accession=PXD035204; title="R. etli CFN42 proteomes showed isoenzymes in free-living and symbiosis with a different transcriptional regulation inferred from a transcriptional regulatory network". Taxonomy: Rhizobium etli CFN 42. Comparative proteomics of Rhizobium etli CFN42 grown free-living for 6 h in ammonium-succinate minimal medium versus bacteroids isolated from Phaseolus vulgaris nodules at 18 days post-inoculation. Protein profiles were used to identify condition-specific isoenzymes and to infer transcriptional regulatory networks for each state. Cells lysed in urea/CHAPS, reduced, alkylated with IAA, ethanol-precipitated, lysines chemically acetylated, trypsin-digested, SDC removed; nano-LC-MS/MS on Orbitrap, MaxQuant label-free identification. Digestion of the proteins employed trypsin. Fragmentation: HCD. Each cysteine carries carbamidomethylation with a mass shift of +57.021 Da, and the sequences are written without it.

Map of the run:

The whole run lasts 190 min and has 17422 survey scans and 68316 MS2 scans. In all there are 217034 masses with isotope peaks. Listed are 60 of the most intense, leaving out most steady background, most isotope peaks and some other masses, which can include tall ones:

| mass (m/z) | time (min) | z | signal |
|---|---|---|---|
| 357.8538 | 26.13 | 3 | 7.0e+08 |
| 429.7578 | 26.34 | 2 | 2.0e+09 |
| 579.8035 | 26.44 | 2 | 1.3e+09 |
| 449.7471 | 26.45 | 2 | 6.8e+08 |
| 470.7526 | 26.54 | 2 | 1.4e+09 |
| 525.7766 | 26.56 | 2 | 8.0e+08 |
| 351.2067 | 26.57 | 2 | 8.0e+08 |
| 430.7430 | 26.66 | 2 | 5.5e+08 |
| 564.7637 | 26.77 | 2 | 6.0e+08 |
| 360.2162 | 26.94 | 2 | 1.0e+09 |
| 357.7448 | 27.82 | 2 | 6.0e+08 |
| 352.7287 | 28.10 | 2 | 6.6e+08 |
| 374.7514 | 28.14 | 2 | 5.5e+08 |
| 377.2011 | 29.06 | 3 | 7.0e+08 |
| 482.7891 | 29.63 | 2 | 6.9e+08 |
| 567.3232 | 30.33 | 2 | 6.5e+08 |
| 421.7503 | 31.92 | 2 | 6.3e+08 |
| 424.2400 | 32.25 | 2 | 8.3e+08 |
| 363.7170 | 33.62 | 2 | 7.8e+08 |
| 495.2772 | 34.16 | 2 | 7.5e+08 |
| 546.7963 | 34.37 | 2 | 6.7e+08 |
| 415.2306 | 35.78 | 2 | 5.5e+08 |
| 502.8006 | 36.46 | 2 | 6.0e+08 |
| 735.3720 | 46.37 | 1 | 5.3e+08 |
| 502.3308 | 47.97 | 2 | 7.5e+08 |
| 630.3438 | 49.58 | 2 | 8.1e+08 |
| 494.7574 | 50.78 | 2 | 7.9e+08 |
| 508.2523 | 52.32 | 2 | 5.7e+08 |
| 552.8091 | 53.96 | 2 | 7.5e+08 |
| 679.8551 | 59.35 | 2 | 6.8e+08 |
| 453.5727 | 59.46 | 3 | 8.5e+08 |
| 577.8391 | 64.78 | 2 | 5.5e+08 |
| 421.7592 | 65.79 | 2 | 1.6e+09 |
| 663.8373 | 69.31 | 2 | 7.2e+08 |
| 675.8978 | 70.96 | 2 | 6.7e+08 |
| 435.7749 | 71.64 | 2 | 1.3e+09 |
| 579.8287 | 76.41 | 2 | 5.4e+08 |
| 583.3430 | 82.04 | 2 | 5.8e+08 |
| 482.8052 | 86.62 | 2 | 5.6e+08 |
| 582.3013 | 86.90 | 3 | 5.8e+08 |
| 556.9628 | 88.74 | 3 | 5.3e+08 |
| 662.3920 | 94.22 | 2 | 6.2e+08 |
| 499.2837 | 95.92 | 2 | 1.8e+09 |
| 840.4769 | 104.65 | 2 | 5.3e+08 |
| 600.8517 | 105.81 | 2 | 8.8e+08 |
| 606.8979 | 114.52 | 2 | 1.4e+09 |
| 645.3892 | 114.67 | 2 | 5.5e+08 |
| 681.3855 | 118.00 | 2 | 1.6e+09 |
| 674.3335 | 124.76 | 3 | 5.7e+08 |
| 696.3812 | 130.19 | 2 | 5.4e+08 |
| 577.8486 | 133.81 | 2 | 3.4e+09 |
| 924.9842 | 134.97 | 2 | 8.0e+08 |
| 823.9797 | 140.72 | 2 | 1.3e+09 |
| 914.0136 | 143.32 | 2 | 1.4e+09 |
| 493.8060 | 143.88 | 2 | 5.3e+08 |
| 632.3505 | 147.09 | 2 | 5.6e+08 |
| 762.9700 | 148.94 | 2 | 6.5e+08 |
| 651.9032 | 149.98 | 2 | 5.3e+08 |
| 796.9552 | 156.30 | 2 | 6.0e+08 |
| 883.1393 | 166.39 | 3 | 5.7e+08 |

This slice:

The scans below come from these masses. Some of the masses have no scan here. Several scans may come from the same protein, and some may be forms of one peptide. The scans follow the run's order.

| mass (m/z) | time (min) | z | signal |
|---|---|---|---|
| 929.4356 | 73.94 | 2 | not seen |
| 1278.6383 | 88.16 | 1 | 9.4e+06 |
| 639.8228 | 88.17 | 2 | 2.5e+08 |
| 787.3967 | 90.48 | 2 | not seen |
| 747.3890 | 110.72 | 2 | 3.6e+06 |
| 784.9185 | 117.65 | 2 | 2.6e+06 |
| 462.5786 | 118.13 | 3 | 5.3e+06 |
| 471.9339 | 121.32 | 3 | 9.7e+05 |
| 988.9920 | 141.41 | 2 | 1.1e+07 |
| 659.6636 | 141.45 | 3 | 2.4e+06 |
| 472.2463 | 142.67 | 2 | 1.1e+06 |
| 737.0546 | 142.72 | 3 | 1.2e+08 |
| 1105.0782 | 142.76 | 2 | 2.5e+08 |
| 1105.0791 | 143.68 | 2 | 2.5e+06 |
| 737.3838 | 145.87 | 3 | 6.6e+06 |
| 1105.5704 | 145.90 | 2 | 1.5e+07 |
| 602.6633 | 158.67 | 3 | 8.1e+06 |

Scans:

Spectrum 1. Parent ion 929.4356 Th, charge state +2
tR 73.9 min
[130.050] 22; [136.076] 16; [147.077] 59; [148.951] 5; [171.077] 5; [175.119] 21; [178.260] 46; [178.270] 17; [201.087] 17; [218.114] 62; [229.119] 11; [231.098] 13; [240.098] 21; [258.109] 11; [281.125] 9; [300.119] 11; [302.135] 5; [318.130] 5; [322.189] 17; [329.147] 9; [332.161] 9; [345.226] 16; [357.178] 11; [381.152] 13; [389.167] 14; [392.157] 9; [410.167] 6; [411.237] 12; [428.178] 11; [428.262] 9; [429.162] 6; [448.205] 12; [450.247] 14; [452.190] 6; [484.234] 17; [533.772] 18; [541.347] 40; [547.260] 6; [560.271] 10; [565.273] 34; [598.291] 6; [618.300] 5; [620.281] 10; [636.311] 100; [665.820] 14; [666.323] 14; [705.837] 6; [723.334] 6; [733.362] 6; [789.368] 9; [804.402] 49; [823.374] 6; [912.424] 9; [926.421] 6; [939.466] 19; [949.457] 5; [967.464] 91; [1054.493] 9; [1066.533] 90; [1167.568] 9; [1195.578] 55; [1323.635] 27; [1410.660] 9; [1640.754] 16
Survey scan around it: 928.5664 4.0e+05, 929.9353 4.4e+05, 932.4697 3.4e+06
Candidates, best first:
1. AIHQDAPAYVEQSTEAQ [99%]
Protein: ATP synthase subunit beta (atpD, Q2K3H0)
Marked peaks: b_6 at 636.311 | b_9 at 967.464 | b_10 at 1066.533 | y_2 at 218.114 | y_1 at 147.077 | b_11 at 1195.578 | b_8 at 804.402 | b_5 at 565.273 | b_12 at 1323.635 | y_1-NH3 at 130.050 | internal-EQ-H2O at 240.098 | a_9 at 939.466 | b_10^2 at 533.772 | b_3 at 322.189 | b_9^2 at 484.234 | y_2-NH3 at 201.087 | b_15 at 1640.754 | Y immonium at 136.076 | b_4 at 450.247 | internal-STEA at 389.167 | internal-TE at 231.098 | internal-HQD at 381.152 | y_4 at 448.205 | internal-VE at 229.119 | internal-EQ at 258.109 | internal-STE-H2O at 300.119 | internal-VEQ at 357.178 | internal-PAYVE at 560.271 | internal-PAY at 332.161 | b_13 at 1410.660 | y_3-H2O at 329.147 | internal-HQDA at 452.190 | b_11^2 at 598.291 | b_5-H2O at 547.260 | b_7 at 733.362 | b_13^2 at 705.837 | internal-TEA at 302.135 | internal-STE at 318.130 | b_6-H2O at 618.300 | b_9-H2O at 949.457

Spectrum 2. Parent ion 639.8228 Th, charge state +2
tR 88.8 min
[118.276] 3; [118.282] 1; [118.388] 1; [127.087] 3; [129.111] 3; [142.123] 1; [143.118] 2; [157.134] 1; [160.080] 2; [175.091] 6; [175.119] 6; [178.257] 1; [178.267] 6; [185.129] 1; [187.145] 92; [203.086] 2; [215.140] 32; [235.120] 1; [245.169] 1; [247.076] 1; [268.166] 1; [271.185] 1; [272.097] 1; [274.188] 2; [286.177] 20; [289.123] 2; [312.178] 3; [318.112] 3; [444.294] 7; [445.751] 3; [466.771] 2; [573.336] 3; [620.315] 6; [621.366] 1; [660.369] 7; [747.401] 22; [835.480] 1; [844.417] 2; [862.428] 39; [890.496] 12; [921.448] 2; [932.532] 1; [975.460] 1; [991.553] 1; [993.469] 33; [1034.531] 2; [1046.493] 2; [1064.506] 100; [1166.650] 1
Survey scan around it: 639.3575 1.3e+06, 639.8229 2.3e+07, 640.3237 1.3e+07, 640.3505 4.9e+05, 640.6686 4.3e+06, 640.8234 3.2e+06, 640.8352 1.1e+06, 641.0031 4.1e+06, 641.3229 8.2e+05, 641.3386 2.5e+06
Candidates, best first:
1. TIAMDSSEGLVR [99%]
Protein: ATP synthase subunit beta (atpD, Q2K3H0)
Marked peaks: y_10 at 1064.506 | a_2 at 187.145 | y_8 at 862.428 | y_9 at 993.469 | b_2 at 215.140 | y_7 at 747.401 | b_3 at 286.177 | y_6 at 660.369 | y_4 at 444.294 | y_1 at 175.119 | internal-AM-CO at 175.091 | y_5 at 573.336 | internal-AMD at 318.112 | internal-AM at 203.086 | y_10-H2O at 1046.493 | y_2 at 274.188 | y_8-H2O at 844.417 | internal-IA at 185.129 | internal-MD at 247.076 | internal-IA-CO at 157.134 | b_3-H2O at 268.166 | y_9-H2O at 975.460

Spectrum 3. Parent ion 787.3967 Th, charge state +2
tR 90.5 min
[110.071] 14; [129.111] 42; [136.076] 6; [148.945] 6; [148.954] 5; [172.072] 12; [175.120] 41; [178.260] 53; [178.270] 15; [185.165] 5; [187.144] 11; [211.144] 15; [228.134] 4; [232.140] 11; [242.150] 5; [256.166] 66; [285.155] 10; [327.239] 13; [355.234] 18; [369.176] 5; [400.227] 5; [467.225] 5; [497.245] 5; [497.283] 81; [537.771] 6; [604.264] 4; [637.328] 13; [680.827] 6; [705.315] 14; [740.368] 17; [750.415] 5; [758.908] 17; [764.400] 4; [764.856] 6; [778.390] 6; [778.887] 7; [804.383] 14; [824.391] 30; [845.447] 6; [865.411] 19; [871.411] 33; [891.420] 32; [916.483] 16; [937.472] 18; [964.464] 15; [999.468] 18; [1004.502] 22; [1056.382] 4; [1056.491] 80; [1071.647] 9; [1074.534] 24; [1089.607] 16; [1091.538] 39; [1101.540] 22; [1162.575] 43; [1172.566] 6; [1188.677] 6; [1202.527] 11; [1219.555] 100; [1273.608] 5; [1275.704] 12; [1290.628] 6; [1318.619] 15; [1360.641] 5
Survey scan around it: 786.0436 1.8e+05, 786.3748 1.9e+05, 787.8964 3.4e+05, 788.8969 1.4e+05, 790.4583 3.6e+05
Candidates, best first:
1. AALVYGQMNEPPGAR [99%]
Protein: ATP synthase subunit beta (atpD, Q2K3H0)
Marked peaks: y_11 at 1219.555 | y_5 at 497.283 | y_10 at 1056.491 | b_3 at 256.166 | y_1 at 175.120 | y_8 at 871.411 | y_9 at 999.468 | b_4 at 355.234 | y_7 at 740.368 | y_12 at 1318.619 | a_4 at 327.239 | y_11-NH3 at 1202.527 | prec-NH3^2 at 778.887 | Y immonium at 136.076 | prec-H2O^2 at 778.390 | y_4 at 400.227

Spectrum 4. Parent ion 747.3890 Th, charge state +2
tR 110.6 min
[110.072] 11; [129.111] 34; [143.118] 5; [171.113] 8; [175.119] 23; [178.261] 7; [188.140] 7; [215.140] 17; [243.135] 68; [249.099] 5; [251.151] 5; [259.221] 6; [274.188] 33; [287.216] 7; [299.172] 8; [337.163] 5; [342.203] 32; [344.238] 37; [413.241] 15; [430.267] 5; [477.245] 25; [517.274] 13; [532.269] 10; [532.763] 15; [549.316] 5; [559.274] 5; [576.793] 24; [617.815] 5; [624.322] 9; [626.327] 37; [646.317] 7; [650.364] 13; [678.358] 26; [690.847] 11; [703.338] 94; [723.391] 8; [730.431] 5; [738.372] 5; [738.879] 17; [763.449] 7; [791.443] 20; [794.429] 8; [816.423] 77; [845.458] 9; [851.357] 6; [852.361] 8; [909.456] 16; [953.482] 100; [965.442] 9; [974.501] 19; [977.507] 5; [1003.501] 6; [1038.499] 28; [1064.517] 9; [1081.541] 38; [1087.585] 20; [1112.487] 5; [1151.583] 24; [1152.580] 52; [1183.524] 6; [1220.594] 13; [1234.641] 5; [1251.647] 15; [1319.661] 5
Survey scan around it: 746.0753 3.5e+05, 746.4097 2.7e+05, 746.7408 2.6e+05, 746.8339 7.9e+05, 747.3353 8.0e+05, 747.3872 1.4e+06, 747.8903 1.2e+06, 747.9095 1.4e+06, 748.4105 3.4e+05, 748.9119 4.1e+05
Candidates, best first:
1. LEVAQHLGENEVR [99%]
Protein: ATP synthase subunit beta (atpD, Q2K3H0)
Marked peaks: y_8 at 953.482 | y_6 at 703.338 | y_7 at 816.423 | b_2 at 243.135 | y_10 at 1152.580 | y_9 at 1081.541 | y_11^2 at 626.327 | y_2 at 274.188 | b_3 at 342.203 | b_6 at 678.358 | y_8^2 at 477.245 | y_10^2 at 576.793 | y_1 at 175.119 | b_7 at 791.443 | prec-NH3^2 at 738.879 | a_2 at 215.140 | y_11 at 1251.647 | b_4 at 413.241 | y_9-NH3^2 at 532.763 | b_11 at 1220.594 | y_4 at 517.274 | a_6 at 650.364 | y_12^2 at 690.847 | H immonium at 110.072 | y_9-H2O^2 at 532.269 | y_9-NH3 at 1064.517 | internal-VAQ at 299.172 | internal-VA at 171.113 | y_5 at 646.317 | a_7 at 763.449 | internal-AQH at 337.163 | internal-VA-CO at 143.118 | b_9 at 977.507 | y_11-NH3^2 at 617.815 | b_12 at 1319.661 | internal-HL at 251.151

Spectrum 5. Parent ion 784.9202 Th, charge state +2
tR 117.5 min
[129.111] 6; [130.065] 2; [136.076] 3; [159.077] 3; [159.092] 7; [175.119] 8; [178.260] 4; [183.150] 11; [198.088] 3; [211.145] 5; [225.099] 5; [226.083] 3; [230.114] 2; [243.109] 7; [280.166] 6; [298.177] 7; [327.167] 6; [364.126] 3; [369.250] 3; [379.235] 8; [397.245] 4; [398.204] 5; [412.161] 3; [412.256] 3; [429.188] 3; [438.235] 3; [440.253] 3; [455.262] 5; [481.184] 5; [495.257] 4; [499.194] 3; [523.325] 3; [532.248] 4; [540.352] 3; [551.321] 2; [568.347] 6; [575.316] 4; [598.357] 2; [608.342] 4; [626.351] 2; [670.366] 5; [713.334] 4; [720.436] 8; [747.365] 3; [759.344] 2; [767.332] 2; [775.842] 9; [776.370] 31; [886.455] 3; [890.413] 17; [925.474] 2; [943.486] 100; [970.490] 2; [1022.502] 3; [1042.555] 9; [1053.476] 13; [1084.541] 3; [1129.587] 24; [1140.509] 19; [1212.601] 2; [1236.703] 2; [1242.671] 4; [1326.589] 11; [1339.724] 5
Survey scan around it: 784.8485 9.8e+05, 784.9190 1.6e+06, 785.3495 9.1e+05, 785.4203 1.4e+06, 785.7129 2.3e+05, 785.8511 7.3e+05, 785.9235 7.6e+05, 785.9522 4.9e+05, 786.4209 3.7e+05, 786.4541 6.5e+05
Candidates, best first:
1. TGAPISVPVGDETLGR [99%]
Protein: ATP synthase subunit beta (atpD, Q2K3H0)
Marked peaks: y_9 at 943.486 | y_11 at 1129.587 | internal-PI-CO at 183.150 | y_10 at 1042.555 | y_1 at 175.119 | internal-PIS at 298.177 | internal-PIS-H2O at 280.166 | b_4 at 327.167 | y_13 at 1339.724 | internal-PI at 211.145 | y_13^2 at 670.366 | internal-PISV at 397.245 | y_12 at 1242.671 | y_5 at 575.316 | b_7-H2O at 608.342 | y_7 at 747.365 | b_2 at 159.077 | b_5 at 440.253 | a_5 at 412.256 | b_7 at 626.351 | b_3 at 230.114 | y_9-H2O at 925.474 | a_7 at 598.357

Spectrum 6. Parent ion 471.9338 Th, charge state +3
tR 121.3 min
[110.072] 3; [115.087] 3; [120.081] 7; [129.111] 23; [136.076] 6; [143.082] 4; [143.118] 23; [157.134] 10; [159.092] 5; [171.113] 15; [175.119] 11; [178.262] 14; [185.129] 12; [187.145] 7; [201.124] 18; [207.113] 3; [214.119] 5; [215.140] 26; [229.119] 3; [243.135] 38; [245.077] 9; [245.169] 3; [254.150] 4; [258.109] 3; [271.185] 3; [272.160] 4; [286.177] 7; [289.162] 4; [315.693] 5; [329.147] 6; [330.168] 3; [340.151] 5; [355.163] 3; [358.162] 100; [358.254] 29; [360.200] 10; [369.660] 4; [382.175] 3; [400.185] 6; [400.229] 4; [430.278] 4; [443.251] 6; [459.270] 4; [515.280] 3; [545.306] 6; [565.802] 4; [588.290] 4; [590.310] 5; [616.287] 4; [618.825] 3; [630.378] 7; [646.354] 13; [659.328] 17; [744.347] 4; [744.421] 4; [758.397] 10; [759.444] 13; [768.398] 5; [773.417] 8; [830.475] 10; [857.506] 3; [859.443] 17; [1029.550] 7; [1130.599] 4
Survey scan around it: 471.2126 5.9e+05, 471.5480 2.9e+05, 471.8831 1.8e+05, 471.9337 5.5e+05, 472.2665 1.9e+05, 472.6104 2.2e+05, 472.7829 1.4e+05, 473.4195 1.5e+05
Candidates, best first:
1. VALTGLTVAEHFR [99%]
Protein: ATP synthase subunit beta (atpD, Q2K3H0)
Marked peaks: a_2 at 143.118 | y_5 at 659.328 | y_7 at 859.443 | b_2 at 171.113 | y_1 at 175.119 | y_6 at 758.397 | y_9 at 1029.550 | internal-ALT at 286.177 | F immonium at 120.081 | internal-LTG-H2O at 254.150 | internal-LTG at 272.160 | y_4 at 588.290 | y_10^2 at 565.802 | y_10 at 1130.599 | y_5^2 at 330.168 | H immonium at 110.072 | y_9^2 at 515.280

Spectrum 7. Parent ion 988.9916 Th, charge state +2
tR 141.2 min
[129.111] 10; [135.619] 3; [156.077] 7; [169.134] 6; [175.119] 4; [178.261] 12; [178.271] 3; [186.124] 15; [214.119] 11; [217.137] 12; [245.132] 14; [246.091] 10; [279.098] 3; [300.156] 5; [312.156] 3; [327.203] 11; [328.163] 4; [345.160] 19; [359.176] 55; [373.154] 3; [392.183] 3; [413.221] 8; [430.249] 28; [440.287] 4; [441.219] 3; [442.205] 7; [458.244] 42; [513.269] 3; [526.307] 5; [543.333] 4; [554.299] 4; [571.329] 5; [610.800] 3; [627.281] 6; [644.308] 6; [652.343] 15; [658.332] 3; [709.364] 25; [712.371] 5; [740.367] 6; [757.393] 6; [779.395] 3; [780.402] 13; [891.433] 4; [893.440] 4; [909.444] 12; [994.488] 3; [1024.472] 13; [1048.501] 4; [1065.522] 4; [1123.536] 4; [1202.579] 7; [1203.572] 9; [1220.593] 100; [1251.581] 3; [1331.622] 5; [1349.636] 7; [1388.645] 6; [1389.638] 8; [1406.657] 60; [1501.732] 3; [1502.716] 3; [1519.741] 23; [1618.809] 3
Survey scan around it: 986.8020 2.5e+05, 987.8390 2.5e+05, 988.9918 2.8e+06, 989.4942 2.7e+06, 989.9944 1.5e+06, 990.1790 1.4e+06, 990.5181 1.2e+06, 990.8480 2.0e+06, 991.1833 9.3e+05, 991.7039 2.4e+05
Candidates, best first:
1. IMNVIGEPVDEAGPLNTAH [99%]
Protein: ATP synthase subunit beta (atpD, Q2K3H0)
Marked peaks: y_12 at 1220.593 | y_14 at 1406.657 | b_3 at 359.176 | b_4 at 458.244 | a_4 at 430.249 | y_7 at 709.364 | y_15 at 1519.741 | internal-MNV at 345.160 | internal-NV-CO at 186.124 | y_6 at 652.343 | b_2 at 245.132 | y_10 at 1024.472 | y_8 at 780.402 | y_9 at 909.444 | a_2 at 217.137 | internal-NVI at 327.203 | internal-NV at 214.119 | internal-MN at 246.091 | y_12-NH3 at 1203.572 | y_14-NH3 at 1389.638 | y_13 at 1349.636 | y_1 at 156.077 | y_12-H2O at 1202.579 | y_4 at 442.205 | y_14-H2O at 1388.645 | b_7-NH3 at 740.367 | b_7 at 757.393 | y_13-H2O at 1331.622 | b_5 at 571.329 | internal-IGE at 300.156 | y_9-H2O at 891.433 | y_3 at 328.163 | b_5-NH3 at 554.299 | y_11 at 1123.536 | a_5 at 543.333 | y_16 at 1618.809 | y_15-NH3 at 1502.716 | y_15-H2O at 1501.732 | y_12^2 at 610.800 | internal-PVD at 312.156 | b_4-NH3 at 441.219

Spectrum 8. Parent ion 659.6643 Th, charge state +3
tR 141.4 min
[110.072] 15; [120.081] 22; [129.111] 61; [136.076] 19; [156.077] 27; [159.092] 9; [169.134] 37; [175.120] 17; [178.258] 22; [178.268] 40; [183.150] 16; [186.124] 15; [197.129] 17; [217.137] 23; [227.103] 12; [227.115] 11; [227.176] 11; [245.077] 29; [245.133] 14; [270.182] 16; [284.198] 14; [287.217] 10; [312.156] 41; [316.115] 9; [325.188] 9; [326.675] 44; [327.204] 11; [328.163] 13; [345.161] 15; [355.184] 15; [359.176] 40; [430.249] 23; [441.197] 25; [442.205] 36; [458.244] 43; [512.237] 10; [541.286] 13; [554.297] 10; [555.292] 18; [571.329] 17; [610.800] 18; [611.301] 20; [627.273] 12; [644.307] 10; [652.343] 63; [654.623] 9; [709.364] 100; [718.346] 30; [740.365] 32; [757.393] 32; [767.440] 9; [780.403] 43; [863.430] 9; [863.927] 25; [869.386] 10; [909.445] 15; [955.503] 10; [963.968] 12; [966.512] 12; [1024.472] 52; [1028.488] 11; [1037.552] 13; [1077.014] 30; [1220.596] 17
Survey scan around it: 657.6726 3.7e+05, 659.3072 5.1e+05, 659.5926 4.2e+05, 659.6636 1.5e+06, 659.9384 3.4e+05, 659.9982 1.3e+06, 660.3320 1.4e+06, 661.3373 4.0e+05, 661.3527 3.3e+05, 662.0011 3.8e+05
The same neutral mass as scan 7, at another charge and at about the same time. Recurring here: scan 7's y_4, y_6, y_7, y_8, y_9, y_10, y_12 and y_12^2.
Candidates, best first:
1. IMNVIGEPVDEAGPLNTAH [99%]
Protein: ATP synthase subunit beta (atpD, Q2K3H0)
Marked peaks: y_7 at 709.364 | y_6 at 652.343 | y_10 at 1024.472 | y_6^2 at 326.675 | y_8 at 780.403 | b_4 at 458.244 | internal-PVD at 312.156 | b_3 at 359.176 | internal-PV-CO at 169.134 | y_4 at 442.205 | b_7-NH3 at 740.365 | b_7 at 757.393 | internal-DE at 245.077 | y_1 at 156.077 | internal-EPVD at 441.197 | a_4 at 430.249 | a_2 at 217.137 | y_12^2+i at 611.301 | y_12^2 at 610.800 | y_5 at 555.292 | internal-PV at 197.129 | b_5 at 571.329 | y_12 at 1220.596 | internal-VIG at 270.182 | y_7^2 at 355.184 | internal-MNV at 345.161 | y_9 at 909.445 | H immonium at 110.072 | b_2 at 245.133 | y_3 at 328.163 | internal-EP at 227.103 | y_2 at 227.115 | internal-NVI at 327.204 | b_5-NH3 at 554.297 | internal-PVDEA at 512.237 | internal-DEA at 316.115 | internal-PLN at 325.188

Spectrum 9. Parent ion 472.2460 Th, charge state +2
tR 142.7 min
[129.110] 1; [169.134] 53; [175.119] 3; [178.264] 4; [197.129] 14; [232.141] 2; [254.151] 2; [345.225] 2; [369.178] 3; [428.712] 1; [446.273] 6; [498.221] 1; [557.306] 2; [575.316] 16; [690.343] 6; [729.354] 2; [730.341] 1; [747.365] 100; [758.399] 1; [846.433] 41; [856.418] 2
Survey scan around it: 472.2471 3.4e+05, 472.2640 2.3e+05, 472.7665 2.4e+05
Against scan 5, this peptide measures about 625.35 Da lighter. Shared peaks include scan 5's y_1, y_5 and y_7.
Candidates, best first:
1. PVGDETLGR [99%]
Protein: ATP synthase subunit beta (atpD, Q2K3H0)
Marked peaks: y_7 at 747.365 | a_2 at 169.134 | y_8 at 846.433 | y_5 at 575.316 | b_2 at 197.129 | y_6 at 690.343 | y_4 at 446.273 | b_4 at 369.178 | y_1 at 175.119 | b_3 at 254.151 | y_7-H2O at 729.354 | y_2 at 232.141 | y_5-H2O at 557.306 | y_3 at 345.225 | b_5 at 498.221 | y_7-NH3 at 730.341

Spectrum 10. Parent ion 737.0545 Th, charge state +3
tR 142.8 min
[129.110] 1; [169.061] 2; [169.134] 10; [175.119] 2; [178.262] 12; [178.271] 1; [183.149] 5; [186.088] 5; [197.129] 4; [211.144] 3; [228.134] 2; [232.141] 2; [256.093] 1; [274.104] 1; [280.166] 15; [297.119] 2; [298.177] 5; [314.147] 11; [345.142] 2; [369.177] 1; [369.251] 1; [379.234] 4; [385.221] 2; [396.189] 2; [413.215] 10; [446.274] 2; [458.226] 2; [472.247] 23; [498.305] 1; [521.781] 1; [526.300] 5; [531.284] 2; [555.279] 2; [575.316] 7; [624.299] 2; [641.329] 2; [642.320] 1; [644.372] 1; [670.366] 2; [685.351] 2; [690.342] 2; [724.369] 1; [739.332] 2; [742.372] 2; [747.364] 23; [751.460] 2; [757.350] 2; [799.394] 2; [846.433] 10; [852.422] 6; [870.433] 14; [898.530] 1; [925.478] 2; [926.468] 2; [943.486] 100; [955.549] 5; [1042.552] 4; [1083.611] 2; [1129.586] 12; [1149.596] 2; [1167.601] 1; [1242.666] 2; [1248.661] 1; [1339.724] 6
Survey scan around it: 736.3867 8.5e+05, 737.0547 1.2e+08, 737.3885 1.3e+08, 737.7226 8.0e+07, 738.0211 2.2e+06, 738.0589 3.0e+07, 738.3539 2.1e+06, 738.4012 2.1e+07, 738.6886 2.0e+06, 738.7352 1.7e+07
Compared with scan 5, this peptide measures about 640.32 Da heavier. The peaks in common include scan 5's y_5, y_7, y_9, y_10, y_11, y_12, y_13 and y_13^2. Moved by the same mass: scan 5's b_2 to 799.394 (b_8 here), b_3 to 870.433 (b_9 here).
Candidates, best first:
1. GQQVIDTGAPISVPVGDETLGR [99%]
Protein: ATP synthase subunit beta (atpD, Q2K3H0)
Marked peaks: y_9 at 943.486 | y_7 at 747.364 | y_9^2 at 472.247 | internal-PIS-H2O at 280.166 | b_9 at 870.433 | y_11 at 1129.586 | b_3 at 314.147 | y_8 at 846.433 | b_4 at 413.215 | internal-VP-CO at 169.134 | y_5 at 575.316 | y_13 at 1339.724 | b_9-H2O at 852.422 | internal-PIS at 298.177 | b_2 at 186.088 | b_5 at 526.300 | internal-PI-CO at 183.149 | internal-VP at 197.129 | y_10 at 1042.552 | internal-PI at 211.144 | b_12-H2O at 1149.596 | b_6-NH3 at 624.299 | internal-DTGA at 345.142 | y_9-H2O at 925.478 | y_6 at 690.342 | b_8 at 799.394 | y_9-NH3 at 926.468 | y_2 at 232.141 | b_3-NH3 at 297.119 | a_4 at 385.221 | b_2-NH3 at 169.061 | b_7 at 742.372 | y_4 at 446.274 | y_13^2 at 670.366 | internal-QV at 228.134 | b_6 at 641.329 | b_4-NH3 at 396.189 | y_1 at 175.119 | y_12 at 1242.666 | b_7-H2O at 724.369 | internal-DTG at 274.104 | a_5 at 498.305 | b_13-H2O at 1248.661 | b_12 at 1167.601 | internal-PVGD at 369.177 | internal-DTG-H2O at 256.093 | y_10^2 at 521.781

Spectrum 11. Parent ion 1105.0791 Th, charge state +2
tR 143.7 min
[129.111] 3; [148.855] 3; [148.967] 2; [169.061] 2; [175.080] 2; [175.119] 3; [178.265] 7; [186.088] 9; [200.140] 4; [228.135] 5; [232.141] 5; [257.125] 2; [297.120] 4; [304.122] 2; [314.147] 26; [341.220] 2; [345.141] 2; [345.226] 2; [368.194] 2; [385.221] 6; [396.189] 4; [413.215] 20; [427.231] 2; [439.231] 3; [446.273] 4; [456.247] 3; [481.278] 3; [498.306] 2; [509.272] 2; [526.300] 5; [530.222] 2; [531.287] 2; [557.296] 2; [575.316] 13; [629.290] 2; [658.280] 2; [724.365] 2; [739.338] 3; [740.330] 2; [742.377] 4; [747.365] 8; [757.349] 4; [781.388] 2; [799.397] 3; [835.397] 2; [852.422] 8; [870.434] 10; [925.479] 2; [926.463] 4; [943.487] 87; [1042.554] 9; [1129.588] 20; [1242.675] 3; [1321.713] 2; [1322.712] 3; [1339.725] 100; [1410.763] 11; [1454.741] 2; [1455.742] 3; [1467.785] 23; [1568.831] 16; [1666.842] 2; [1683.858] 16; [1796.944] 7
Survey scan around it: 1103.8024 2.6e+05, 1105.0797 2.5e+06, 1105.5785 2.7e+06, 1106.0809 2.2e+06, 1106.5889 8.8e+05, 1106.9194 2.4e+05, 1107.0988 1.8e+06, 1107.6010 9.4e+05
The same neutral mass as scan 10, at another charge. The peaks in common include that scan's y_4, y_5, y_7, y_9, y_10, y_11, y_12 and y_13.
Candidates, best first:
1. GQQVIDTGAPISVPVGDETLGR [99%]
Protein: ATP synthase subunit beta (atpD, Q2K3H0)
Marked peaks: y_13 at 1339.725 | y_9 at 943.487 | b_3 at 314.147 | y_15 at 1467.785 | y_11 at 1129.588 | b_4 at 413.215 | y_17 at 1683.858 | y_16 at 1568.831 | y_5 at 575.316 | y_14 at 1410.763 | b_9 at 870.434 | y_10 at 1042.554 | b_2 at 186.088 | y_7 at 747.365 | b_9-H2O at 852.422 | y_18 at 1796.944 | a_4 at 385.221 | internal-QV at 228.135 | b_5 at 526.300 | y_2 at 232.141 | b_3-NH3 at 297.120 | y_9-NH3 at 926.463 | y_4 at 446.273 | b_7 at 742.377 | b_4-NH3 at 396.189 | internal-QV-CO at 200.140 | y_1 at 175.119 | y_13-H2O+i at 1322.712 | b_8 at 799.397 | internal-QVID at 456.247 | y_12 at 1242.675 | y_13-H2O at 1321.713 | a_5 at 498.306 | b_2-NH3 at 169.061 | internal-QVI at 341.220 | b_7-H2O at 724.365 | y_3 at 345.226 | internal-DTGA at 345.141 | y_9-H2O at 925.479 | b_5-NH3 at 509.272 | internal-QQ at 257.125 | b_8-H2O at 781.388 | y_17-NH3 at 1666.842

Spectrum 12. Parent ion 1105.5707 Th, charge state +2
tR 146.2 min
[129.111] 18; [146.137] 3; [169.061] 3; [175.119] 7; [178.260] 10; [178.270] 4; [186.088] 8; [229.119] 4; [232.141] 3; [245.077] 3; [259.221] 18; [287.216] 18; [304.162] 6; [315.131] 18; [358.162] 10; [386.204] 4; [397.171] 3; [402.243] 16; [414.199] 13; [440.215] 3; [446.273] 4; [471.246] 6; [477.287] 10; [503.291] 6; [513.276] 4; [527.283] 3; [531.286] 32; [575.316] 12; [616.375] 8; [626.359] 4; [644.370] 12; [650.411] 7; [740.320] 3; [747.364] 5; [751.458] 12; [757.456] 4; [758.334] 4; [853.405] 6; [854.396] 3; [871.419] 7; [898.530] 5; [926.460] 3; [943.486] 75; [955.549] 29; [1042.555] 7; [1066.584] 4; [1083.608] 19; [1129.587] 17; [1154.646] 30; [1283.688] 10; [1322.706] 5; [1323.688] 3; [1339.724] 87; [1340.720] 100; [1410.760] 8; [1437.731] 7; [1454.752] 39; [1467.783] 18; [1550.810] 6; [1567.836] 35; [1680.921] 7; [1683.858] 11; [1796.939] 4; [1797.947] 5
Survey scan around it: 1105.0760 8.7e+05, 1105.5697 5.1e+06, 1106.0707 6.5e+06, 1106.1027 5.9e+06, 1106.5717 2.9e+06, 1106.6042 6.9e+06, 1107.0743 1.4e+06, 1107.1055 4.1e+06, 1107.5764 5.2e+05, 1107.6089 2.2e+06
Compared with scan 11, the neutral mass is about 0.98 Da heavier. Shared peaks include scan 11's y_9, y_10, y_11, y_13, y_14, y_15, y_17 and y_18. Shifted by that mass: that scan's b_3 to 315.131, b_4 to 414.199, b_5 to 527.283, b_9 to 871.419.
Candidates, best first:
1. GQQ[Deamidated]VIDTGAPISVPVGDETLGR [95%]
2. GQ[Deamidated]QVIDTGAPISVPVGDETLGR [5%]
Too few site-determining ions to place the modification firmly.
Protein: ATP synthase subunit beta (atpD, Q2K3H0)
Marked peaks for the first candidate: y_13+i at 1340.720 | y_13 at 1339.724 | y_9 at 943.486 | b_3 at 315.131 | y_15 at 1467.783 | y_11 at 1129.587 | b_4 at 414.199 | y_5 at 575.316 | y_17 at 1683.858 | y_14 at 1410.760 | b_2 at 186.088 | y_10 at 1042.555 | b_9 at 871.419 | y_1 at 175.119 | y_16-H2O at 1550.810 | b_9-H2O at 853.405 | y_7 at 747.364 | y_18+i at 1797.947 | y_13-NH3 at 1322.706 | a_4 at 386.204 | y_4 at 446.273 | y_18 at 1796.939 | b_2-NH3 at 169.061 | y_2 at 232.141 | b_5 at 527.283 | b_4-NH3 at 397.171 | b_9-NH3 at 854.396 | y_9-NH3 at 926.460

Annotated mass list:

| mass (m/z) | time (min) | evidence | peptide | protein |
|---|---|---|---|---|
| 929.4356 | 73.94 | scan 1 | AIHQDAPAYVEQSTEAQ | atpD |
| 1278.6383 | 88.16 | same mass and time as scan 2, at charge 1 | TIAMDSSEGLVR | atpD |
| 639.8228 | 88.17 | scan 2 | TIAMDSSEGLVR | atpD |
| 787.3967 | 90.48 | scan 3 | AALVYGQMNEPPGAR | atpD |
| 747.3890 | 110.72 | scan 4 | LEVAQHLGENEVR | atpD |
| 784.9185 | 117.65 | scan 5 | TGAPISVPVGDETLGR | atpD |
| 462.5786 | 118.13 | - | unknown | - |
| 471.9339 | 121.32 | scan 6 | VALTGLTVAEHFR | atpD |
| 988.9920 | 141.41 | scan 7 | IMNVIGEPVDEAGPLNTAH | atpD |
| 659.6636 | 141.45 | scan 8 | IMNVIGEPVDEAGPLNTAH | atpD |
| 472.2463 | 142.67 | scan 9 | PVGDETLGR | atpD |
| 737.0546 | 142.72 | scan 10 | GQQVIDTGAPISVPVGDETLGR | atpD |
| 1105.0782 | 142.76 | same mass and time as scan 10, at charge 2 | GQQVIDTGAPISVPVGDETLGR | atpD |
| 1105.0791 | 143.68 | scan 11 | GQQVIDTGAPISVPVGDETLGR | atpD |
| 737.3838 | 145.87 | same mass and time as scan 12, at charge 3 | GQQ[Deamidated]VIDTGAPISVPVGDETLGR (site uncertain) | atpD |
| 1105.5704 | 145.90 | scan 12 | GQQ[Deamidated]VIDTGAPISVPVGDETLGR (site uncertain) | atpD |
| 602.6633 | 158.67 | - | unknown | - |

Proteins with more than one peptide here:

- Scans 1, 2, 3, 4, 5, 6, 7, 8, 9, 10, 11 and 12: 9 peptides of ATP synthase subunit beta (atpD, Q2K3H0). These scans cover residues 46-111, 114-130, 215-229 and 232-244 of its 475 residues.